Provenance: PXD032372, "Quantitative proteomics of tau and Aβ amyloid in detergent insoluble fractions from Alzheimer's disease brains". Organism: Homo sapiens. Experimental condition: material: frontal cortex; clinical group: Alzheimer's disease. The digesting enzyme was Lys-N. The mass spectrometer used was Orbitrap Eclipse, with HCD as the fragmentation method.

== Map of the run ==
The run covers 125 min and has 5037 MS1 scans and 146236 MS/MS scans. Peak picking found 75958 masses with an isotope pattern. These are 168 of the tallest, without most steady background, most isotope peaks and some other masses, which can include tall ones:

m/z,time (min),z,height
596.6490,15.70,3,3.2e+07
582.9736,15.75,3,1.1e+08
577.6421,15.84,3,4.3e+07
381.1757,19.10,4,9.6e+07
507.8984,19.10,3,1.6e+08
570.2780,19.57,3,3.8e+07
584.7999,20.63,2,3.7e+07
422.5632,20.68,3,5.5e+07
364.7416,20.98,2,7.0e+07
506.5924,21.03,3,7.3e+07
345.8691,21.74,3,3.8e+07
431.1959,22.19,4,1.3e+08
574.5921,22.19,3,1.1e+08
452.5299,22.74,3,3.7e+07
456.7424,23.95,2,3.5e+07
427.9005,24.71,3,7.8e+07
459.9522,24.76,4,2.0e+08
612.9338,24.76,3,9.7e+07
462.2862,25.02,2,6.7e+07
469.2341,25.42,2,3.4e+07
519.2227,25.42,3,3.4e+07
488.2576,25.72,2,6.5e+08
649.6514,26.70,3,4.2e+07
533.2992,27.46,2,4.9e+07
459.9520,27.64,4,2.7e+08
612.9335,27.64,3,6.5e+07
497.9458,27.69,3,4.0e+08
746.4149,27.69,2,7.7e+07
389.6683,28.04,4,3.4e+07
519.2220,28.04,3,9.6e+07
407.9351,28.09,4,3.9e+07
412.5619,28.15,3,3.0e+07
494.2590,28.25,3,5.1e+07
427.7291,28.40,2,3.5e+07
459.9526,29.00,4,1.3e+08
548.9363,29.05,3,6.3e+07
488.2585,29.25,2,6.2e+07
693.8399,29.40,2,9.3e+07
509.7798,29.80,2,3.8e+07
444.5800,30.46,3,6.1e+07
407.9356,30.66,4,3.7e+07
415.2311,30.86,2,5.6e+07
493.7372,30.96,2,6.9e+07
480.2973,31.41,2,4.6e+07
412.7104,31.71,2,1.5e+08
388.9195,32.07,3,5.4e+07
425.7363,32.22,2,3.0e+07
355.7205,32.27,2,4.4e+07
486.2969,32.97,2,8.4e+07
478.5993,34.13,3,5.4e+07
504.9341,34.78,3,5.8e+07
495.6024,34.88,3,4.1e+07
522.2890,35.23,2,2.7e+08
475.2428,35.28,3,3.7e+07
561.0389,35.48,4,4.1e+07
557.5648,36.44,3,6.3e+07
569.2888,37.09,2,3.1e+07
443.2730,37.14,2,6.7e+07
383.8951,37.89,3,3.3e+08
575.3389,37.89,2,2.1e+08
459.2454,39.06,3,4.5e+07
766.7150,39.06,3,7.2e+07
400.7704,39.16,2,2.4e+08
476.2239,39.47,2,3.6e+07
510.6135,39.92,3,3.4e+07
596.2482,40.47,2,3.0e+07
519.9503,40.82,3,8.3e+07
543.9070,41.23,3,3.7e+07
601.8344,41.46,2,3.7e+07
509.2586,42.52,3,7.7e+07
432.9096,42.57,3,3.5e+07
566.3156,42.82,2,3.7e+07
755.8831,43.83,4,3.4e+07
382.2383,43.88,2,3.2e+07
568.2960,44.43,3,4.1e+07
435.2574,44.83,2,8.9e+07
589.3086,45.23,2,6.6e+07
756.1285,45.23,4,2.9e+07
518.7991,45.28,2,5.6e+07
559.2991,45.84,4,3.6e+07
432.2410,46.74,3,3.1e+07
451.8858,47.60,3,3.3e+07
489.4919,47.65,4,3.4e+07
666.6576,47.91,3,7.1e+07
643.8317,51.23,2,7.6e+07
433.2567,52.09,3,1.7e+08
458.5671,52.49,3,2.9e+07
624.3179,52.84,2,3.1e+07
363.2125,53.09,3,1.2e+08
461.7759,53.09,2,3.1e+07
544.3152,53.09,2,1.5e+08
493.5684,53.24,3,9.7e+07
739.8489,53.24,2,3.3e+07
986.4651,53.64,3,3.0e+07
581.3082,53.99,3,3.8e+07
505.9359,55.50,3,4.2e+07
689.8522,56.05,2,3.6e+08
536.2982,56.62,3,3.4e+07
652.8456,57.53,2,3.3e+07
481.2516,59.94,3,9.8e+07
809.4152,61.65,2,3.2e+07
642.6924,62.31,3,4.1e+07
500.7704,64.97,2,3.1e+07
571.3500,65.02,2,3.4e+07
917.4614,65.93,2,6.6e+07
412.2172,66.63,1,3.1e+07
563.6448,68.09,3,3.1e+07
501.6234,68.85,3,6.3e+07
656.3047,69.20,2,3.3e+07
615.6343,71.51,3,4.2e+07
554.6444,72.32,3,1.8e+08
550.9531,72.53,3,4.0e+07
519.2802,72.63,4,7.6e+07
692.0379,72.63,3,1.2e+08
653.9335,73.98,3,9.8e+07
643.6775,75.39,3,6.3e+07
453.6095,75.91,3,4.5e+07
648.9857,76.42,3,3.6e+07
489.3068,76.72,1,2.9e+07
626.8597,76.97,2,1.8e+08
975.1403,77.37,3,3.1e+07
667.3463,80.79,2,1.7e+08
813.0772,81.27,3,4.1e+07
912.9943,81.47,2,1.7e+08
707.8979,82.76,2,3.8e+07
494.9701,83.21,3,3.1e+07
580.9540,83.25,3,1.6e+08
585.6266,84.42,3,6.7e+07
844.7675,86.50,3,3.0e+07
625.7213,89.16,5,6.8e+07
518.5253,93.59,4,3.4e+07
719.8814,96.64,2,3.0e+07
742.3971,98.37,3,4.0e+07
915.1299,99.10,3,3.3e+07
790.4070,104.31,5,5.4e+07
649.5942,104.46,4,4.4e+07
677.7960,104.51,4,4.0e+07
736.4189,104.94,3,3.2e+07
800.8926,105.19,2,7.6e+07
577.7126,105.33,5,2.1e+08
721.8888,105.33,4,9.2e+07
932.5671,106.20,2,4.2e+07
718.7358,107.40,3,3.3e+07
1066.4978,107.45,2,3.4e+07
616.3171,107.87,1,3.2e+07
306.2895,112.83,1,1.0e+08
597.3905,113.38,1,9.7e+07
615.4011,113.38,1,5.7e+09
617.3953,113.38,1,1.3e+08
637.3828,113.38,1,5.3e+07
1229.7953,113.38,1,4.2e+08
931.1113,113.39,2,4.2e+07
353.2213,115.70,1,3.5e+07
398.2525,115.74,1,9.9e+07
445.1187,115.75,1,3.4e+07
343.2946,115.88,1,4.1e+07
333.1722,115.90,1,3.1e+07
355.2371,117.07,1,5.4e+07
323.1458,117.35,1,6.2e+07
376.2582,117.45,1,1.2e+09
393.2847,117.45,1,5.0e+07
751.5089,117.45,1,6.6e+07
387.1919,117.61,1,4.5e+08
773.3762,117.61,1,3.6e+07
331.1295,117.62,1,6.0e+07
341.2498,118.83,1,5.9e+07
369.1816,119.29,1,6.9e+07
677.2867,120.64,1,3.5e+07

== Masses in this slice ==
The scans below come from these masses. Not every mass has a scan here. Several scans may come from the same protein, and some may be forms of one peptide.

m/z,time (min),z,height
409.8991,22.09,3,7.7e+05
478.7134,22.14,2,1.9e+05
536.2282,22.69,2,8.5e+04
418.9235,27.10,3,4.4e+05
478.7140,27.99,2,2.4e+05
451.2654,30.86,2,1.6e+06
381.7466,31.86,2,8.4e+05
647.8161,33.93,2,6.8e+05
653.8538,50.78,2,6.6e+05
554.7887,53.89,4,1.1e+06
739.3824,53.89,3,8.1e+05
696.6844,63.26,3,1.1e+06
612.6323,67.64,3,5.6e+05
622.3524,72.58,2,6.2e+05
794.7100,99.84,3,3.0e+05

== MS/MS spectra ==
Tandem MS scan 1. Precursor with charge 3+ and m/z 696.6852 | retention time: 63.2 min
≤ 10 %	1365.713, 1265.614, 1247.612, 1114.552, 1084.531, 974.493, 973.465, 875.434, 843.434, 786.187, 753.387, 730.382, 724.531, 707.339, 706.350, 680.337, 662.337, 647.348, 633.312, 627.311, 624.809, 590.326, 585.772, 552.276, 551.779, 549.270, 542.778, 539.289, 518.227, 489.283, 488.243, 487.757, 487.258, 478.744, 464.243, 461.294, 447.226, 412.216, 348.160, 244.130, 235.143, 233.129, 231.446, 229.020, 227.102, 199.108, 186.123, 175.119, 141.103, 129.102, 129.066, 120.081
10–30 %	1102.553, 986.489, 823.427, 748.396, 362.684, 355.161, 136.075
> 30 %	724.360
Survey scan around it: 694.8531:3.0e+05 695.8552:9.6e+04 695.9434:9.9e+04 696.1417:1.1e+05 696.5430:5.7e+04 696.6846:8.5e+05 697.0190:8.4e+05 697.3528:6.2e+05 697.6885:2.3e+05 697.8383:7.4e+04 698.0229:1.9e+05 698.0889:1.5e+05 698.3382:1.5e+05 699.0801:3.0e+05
Assigned peaks:
mz,ion
175.12,y1 +R
464.24,y4 +STT
627.31,y5 +Y
724.36,y6 +P
362.68,y6^2+
823.43,y7 +V
412.22,y7^2+
986.49,y8 +Y
1114.55,y9 +Q
489.28,b4
590.33,b5 +T
647.35,b6 +G
748.40,b7 +T
974.49,b9 +PE
487.76,b9^2+
1102.55,b10 +Q
551.78,b10^2+
1265.61,b11 +Y
633.31,b11^2+
447.23,y4-17
706.35,y6-18
707.34,y6-17
549.27,y9-17^2+
730.38,b7-18
478.74,b9-18^2+
1084.53,b10-18
542.78,b10-18^2+
1247.61,b11-18
199.11,int(TP)
227.10,int(PE)
355.16,int(PEQ)
518.23,int(PEQY)
120.08,Imm-F
136.08,Imm-Y
552.28,b10^2+ M+1
Best candidate: KFNVTGTPEQYVPYSTTR
Certainty: near certain
Source protein: NADH dehydrogenase [ubiquinone] 1 alpha subcomplex subunit 12 (NDUFA12, Q9UI09)

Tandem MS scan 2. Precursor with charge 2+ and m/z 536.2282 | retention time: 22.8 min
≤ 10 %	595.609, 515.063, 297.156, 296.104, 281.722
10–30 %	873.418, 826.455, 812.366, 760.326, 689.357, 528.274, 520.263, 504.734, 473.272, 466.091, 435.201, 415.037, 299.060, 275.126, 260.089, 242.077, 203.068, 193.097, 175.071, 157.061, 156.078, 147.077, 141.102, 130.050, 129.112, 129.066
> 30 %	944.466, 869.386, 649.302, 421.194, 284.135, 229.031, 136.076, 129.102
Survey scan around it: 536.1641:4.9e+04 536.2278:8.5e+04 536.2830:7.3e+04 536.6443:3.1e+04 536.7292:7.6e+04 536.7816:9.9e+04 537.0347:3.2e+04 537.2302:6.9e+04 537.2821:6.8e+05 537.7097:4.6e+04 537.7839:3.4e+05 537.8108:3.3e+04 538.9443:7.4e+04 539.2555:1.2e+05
Assigned peaks:
mz,ion
147.08,y1 +Q
284.14,y2 +H
421.19,y3 +H
520.26,y4 +V
649.30,y5 +E
812.37,y6 +Y
869.39,y7 +G
435.20,y7^2+
203.07,b2 +DS
260.09,b3 +G
129.07,y1-18
130.05,y1-17
242.08,b3-18
175.07,a2
275.13,int(HH)
136.08,Imm-Y
Best candidate: DSGYEVHHQ
Certainty: near certain
Source protein: Amyloid-beta precursor protein (APP, P05067)

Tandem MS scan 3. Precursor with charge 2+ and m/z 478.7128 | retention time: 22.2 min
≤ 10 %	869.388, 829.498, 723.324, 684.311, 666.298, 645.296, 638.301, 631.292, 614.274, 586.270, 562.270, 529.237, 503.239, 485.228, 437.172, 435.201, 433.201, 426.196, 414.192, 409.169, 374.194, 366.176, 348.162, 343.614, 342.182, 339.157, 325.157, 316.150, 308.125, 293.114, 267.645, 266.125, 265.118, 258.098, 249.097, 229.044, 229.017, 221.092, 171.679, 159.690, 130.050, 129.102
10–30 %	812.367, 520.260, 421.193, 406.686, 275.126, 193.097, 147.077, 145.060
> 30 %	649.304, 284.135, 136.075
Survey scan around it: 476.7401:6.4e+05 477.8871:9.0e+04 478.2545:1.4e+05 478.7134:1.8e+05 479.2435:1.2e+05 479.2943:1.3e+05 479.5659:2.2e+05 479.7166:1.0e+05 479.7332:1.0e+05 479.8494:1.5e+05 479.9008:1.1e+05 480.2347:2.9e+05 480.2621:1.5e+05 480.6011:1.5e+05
Against scan 2, this peptide measures about 115.03 Da lighter. Shared peaks include that scan's y1, y2, y3, y4, y5, y6, y7 and y7^2+. Moved by the same mass: scan 2's b3 to 145.06 (b2 here).
Assigned peaks:
mz,ion
147.08,y1 +Q
284.14,y2 +H
421.19,y3 +H
520.26,y4 +V
649.30,y5 +E
325.16,y5^2+
812.37,y6 +Y
406.69,y6^2+
869.39,y7 +G
435.20,y7^2+
145.06,b2 +SG
308.13,b3 +Y
437.17,b4 +E
130.05,y1-17
266.13,y2-18
503.24,y4-17
631.29,y5-18
316.15,y5-18^2+
426.20,y7-18^2+
409.17,a4
193.10,int(GY-28)
221.09,int(GY)
265.12,int(YE-28)
275.13,int(HH)
293.11,int(YE)
366.18,int(EVH)
374.19,int(VHH)
529.24,int(YEVH)
136.08,Imm-Y
Best candidate: SGYEVHHQ
Certainty: near certain
Source protein: Amyloid-beta precursor protein (APP, P05067)

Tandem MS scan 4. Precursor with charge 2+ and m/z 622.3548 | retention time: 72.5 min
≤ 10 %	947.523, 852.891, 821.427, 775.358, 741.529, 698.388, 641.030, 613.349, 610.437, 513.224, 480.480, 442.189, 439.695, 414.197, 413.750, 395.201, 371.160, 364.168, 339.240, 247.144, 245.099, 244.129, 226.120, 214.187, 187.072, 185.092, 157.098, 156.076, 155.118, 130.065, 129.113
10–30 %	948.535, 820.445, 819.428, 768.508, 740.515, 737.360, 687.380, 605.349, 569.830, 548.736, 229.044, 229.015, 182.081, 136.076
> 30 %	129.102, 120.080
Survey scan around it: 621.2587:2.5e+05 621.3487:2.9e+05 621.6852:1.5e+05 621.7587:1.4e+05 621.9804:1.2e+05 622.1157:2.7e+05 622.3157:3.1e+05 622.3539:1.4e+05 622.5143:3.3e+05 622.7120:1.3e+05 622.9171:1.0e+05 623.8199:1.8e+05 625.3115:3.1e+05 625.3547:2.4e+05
Assigned peaks: no assignments
Best candidate: unassigned

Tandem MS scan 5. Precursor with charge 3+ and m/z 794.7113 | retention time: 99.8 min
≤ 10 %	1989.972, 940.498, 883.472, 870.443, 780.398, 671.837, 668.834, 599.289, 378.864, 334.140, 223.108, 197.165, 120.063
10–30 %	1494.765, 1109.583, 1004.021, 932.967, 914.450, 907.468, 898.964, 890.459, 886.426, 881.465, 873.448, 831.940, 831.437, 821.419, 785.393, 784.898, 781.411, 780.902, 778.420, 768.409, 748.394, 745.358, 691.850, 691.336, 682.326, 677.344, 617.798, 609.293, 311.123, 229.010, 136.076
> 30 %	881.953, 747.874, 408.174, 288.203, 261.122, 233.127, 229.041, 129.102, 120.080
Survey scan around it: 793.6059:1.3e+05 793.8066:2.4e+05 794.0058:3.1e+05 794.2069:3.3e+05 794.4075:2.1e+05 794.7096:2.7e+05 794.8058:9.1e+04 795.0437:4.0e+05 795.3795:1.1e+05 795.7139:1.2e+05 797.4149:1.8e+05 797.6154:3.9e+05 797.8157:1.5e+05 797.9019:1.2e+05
Assigned peaks:
mz,ion
311.12,y2 +YE
408.17,y3 +P
890.46,b7
617.80,b10^2+ +NET
691.34,b11^2+ +F
1494.77,b12 +L
747.87,b12^2+
821.42,b13^2+ +F
914.45,b15^2+ +EG
873.45,b7-17
609.29,b10-17^2+
682.33,b11-18^2+
334.14,int(FEG)
120.08,Imm-F
136.08,Imm-Y
Best candidate: KNLNPHWNETFLFEGFPYE
Certainty: very likely
Source protein: Synaptotagmin-7 (SYT7, O43581)

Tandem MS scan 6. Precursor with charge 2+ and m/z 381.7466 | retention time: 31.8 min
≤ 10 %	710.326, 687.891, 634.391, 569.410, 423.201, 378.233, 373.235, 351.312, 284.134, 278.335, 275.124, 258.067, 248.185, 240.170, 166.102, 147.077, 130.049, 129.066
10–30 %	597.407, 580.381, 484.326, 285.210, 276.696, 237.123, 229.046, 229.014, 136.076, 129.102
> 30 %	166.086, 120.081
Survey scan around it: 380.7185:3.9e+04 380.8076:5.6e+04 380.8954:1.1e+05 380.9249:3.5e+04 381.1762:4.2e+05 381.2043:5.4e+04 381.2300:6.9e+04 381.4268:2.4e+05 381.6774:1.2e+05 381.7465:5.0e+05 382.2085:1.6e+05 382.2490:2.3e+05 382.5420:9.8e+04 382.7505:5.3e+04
Assigned peaks:
mz,ion
166.09,y1 +F
634.39,y6
484.33,b5
597.41,b6 +I
240.17,b2-17
580.38,b6-17
569.41,a6
373.24,precursor-17^2+
120.08,Imm-F
Best candidate: KKIGGIF
Certainty: toss-up
Alternatives: KKVLGAF (long shot)

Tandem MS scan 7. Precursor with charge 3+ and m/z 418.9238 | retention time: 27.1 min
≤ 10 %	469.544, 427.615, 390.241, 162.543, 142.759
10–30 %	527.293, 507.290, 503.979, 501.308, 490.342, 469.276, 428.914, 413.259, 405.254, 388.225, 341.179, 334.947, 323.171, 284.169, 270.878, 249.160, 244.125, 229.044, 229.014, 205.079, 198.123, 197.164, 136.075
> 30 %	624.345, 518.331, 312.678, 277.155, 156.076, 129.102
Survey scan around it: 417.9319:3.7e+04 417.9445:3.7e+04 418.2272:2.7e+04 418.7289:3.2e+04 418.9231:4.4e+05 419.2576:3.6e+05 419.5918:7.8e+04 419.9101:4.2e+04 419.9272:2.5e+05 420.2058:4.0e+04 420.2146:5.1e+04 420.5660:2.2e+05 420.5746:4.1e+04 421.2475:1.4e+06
Assigned peaks:
mz,ion
156.08,y1 +H
284.17,y2 +K
527.29,y4 +DK
624.35,y5 +P
312.68,y5^2+
507.29,y8^2+ +YLL
518.33,b4
198.12,y3-17^2+
388.23,b3-17
501.31,b4-17
249.16,int(IY-28)
277.16,int(IY)
341.18,int(PDK)
469.28,int(PDKK)
136.08,Imm-Y
Best candidate: KIYLLPDKKH
Certainty: near certain
Source protein: Synaptotagmin-7 (SYT7, O43581)

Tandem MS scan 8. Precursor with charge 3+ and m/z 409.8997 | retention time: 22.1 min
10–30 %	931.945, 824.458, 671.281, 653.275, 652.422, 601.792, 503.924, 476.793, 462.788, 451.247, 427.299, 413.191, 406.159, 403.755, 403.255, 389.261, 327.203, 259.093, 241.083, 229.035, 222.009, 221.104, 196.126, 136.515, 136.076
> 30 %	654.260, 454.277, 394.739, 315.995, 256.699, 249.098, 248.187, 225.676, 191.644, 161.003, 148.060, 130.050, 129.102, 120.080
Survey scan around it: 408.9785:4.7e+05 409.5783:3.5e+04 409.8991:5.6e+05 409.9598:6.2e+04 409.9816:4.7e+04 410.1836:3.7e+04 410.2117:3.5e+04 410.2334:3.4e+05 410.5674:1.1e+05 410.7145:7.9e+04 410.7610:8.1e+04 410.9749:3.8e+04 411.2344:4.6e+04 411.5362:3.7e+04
Assigned peaks:
mz,ion
148.06,y1 +E
129.10,b2^2+ +KK
427.30,b4 +AV
403.26,b7^2+ +IQH
476.79,b8^2+ +F
130.05,y1-18
259.09,y2-17
406.16,y3-17
671.28,y5-17
394.74,b7-17^2+
413.19,int(QHF)
120.08,Imm-F
403.76,b7^2+ M+1
Best candidate: KKAVIQHFQE
Certainty: near certain
Source protein: Amyloid-beta precursor protein (APP, P05067)

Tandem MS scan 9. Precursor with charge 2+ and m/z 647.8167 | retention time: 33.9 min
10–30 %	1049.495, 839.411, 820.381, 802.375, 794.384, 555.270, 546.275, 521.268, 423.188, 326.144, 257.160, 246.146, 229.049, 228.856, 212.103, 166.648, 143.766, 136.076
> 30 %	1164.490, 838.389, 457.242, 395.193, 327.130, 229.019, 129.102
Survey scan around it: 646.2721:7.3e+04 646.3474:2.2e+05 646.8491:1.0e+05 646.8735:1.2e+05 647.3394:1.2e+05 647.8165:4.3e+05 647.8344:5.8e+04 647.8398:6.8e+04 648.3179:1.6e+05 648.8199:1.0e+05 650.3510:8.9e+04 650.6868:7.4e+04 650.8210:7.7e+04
Assigned peaks:
mz,ion
246.15,y2 +NL
457.24,y4 +PN
257.16,b2 +KQ
521.27,b4 +TY
838.39,b7 +STE
1049.50,b9 +PN
820.38,b7-18
326.14,int(PNN)
136.08,Imm-Y
Best candidate: KQTYSTEPNNL
Certainty: very likely
Source protein: Large ribosomal subunit protein eL28 (RPL28, P46779)

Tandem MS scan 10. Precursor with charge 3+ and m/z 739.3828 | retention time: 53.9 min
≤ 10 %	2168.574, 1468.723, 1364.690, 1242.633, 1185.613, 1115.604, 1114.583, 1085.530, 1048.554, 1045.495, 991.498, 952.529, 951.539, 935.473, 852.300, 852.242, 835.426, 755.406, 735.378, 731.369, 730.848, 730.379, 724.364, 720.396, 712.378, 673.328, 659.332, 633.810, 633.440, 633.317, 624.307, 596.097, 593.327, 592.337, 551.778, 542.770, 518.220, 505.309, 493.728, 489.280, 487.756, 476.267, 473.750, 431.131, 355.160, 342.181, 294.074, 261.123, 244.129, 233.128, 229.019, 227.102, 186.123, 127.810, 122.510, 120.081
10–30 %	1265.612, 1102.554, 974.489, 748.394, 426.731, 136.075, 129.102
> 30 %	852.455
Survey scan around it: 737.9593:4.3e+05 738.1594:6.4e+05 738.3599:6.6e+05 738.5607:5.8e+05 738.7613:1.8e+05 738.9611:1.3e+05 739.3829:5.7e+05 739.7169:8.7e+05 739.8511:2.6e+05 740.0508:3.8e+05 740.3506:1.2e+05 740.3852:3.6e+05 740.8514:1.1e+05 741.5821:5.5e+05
Relative to scan 1, the neutral mass is about 128.09 Da heavier. The peaks in common include that scan's b4, b7, b9, b9^2+, b10, b10^2+, b11 and b11^2+. Shifted by that mass, divided by the ion's charge: that scan's y4 to 592.34 (y5 here), y5 to 755.41 (y6 here), y6 to 852.46 (y7 here), y6^2+ to 426.73 (y7^2+ here), y7 to 951.54 (y8 here).
Assigned peaks:
mz,ion
505.31,y4
592.34,y5 +S
755.41,y6 +Y
852.46,y7 +P
426.73,y7^2+
951.54,y8 +V
476.27,y8^2+
1114.58,y9 +Y
1242.63,y10 +Q
1468.72,y12 +PE
489.28,b4
748.39,b7 +TGT
974.49,b9 +PE
487.76,b9^2+
1102.55,b10 +Q
551.78,b10^2+
1265.61,b11 +Y
633.32,b11^2+
1364.69,b12 +V
731.37,b13^2+ +P
129.10,y1-18
835.43,y7-17
730.38,b7-18
1085.53,b10-17
542.77,b10-18^2+
624.31,b11-18^2+
720.40,a7
227.10,int(PE)
233.13,int(PY-28)
261.12,int(PY)
355.16,int(PEQ)
518.22,int(PEQY)
120.08,Imm-F
136.08,Imm-Y
Best candidate: KFNVTGTPEQYVPYSTTRK
Certainty: near certain
Source protein: NADH dehydrogenase [ubiquinone] 1 alpha subcomplex subunit 12 (NDUFA12, Q9UI09)

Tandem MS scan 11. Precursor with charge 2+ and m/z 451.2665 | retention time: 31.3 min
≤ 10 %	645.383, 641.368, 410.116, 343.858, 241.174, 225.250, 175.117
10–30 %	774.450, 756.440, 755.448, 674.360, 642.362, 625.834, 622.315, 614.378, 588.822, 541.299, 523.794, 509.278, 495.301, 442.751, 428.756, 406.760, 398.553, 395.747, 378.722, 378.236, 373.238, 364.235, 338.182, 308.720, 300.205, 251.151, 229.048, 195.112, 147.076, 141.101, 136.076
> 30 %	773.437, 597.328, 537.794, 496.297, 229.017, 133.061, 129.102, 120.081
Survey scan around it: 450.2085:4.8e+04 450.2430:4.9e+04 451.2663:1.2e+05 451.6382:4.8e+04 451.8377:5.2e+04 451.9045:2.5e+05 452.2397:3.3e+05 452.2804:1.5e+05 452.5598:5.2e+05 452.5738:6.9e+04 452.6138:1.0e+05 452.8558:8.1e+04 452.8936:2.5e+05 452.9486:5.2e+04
Assigned peaks: no assignments
Best candidate: no reliable match

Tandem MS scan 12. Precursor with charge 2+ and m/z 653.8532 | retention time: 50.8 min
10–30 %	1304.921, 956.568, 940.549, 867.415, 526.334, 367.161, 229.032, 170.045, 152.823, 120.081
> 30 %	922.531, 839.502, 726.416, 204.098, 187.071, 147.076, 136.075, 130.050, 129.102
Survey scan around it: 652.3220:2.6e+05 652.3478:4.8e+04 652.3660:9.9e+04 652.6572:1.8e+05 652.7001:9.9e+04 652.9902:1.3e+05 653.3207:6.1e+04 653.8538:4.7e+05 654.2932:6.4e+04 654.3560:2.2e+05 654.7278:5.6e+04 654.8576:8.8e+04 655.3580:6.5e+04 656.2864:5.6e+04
Assigned peaks:
mz,ion
147.08,y1 +Q
204.10,y2 +G
367.16,y3 +Y
526.33,b5
726.42,b7 +AE
839.50,b8 +I
940.55,b9 +T
130.05,y1-17
187.07,y2-17
922.53,b9-18
136.08,Imm-Y
Best candidate: KVAQVAEITYGQ
Certainty: near certain
Source protein: Erlin-2 (ERLIN2, O94905)

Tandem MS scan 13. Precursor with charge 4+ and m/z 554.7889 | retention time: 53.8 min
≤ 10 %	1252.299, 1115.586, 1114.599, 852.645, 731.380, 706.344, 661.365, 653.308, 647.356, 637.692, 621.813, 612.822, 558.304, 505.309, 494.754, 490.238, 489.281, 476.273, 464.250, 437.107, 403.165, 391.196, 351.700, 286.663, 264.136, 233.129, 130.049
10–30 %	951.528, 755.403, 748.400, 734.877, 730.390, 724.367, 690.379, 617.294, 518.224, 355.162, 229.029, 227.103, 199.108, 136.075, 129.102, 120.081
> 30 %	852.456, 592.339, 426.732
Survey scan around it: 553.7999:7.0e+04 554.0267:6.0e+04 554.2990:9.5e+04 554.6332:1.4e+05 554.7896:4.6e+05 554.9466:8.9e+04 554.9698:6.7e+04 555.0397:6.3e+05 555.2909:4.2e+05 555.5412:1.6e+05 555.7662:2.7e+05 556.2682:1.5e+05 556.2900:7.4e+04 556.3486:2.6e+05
The same neutral mass as scan 10, in a different charge state and at about the same time. Recurring here: that scan's y4, y5, y6, y7, y7^2+, y8, y8^2+ and y9.
Assigned peaks:
mz,ion
505.31,y4
592.34,y5 +S
755.40,y6 +Y
852.46,y7 +P
426.73,y7^2+
951.53,y8 +V
476.27,y8^2+
1114.60,y9 +Y
734.88,y12^2+ +PEQ
489.28,b4
647.36,b6 +TG
748.40,b7 +T
731.38,b13^2+
129.10,y1-18
612.82,y10-18^2+
286.66,b5-18^2+
730.39,b7-18
199.11,int(TP)
227.10,int(PE)
355.16,int(PEQ)
391.20,int(QYV)
518.22,int(PEQY)
617.29,int(PEQYV)
120.08,Imm-F
136.08,Imm-Y
Best candidate: KFNVTGTPEQYVPYSTTRK
Certainty: near certain
Source protein: NADH dehydrogenase [ubiquinone] 1 alpha subcomplex subunit 12 (NDUFA12, Q9UI09)

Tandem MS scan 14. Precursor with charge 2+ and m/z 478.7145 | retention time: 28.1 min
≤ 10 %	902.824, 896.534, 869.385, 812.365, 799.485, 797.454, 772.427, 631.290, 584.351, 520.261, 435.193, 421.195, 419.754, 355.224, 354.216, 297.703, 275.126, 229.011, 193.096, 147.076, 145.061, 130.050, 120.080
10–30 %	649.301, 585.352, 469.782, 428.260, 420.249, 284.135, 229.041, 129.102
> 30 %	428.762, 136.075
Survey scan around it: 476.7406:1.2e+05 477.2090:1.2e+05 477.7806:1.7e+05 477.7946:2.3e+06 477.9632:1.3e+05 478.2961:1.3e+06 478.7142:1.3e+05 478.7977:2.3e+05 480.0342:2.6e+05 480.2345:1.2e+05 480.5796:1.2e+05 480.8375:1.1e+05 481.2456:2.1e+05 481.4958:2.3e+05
The same precursor as scan 3, but 6 min later. Shared peaks include scan 3's y1, y2, y3, y4, y5, y6, y7 and y7^2+.
Assigned peaks:
mz,ion
147.08,y1 +Q
284.14,y2 +H
421.20,y3 +H
520.26,y4 +V
649.30,y5 +E
812.37,y6 +Y
869.39,y7 +G
435.19,y7^2+
145.06,b2 +SG
130.05,y1-17
631.29,y5-18
136.08,Imm-Y
Best candidate: SGYEVHHQ
Certainty: near certain
Source protein: Amyloid-beta precursor protein (APP, P05067)

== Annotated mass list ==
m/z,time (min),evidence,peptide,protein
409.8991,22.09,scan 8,KKAVIQHFQE,APP
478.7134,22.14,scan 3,SGYEVHHQ,APP
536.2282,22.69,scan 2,DSGYEVHHQ,APP
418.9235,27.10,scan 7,KIYLLPDKKH,SYT7
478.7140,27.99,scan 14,SGYEVHHQ,APP
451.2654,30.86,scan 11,unknown,-
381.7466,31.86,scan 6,KKIGGIF (uncertain),-
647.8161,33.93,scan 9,KQTYSTEPNNL,RPL28
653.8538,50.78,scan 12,KVAQVAEITYGQ,ERLIN2
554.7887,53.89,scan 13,KFNVTGTPEQYVPYSTTRK,NDUFA12
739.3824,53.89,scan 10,KFNVTGTPEQYVPYSTTRK,NDUFA12
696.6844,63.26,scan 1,KFNVTGTPEQYVPYSTTR,NDUFA12
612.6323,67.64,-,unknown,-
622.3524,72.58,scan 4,unknown,-
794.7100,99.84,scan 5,KNLNPHWNETFLFEGFPYE,SYT7

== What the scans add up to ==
- Scans 1, 10 and 13: 2 peptides of NADH dehydrogenase [ubiquinone] 1 alpha subcomplex subunit 12 (NDUFA12, Q9UI09). These scans cover residues 114-132 of its 145 residues.
- Scans 2, 3, 8 and 14: 3 peptides of Amyloid-beta precursor protein (APP, P05067). These scans cover residues 428-437 and 678-686 of its 770 residues.
- Scans 5 and 7: 2 peptides of Synaptotagmin-7 (SYT7, O43581). These scans cover residues 176-185 and 194-212 of its 403 residues.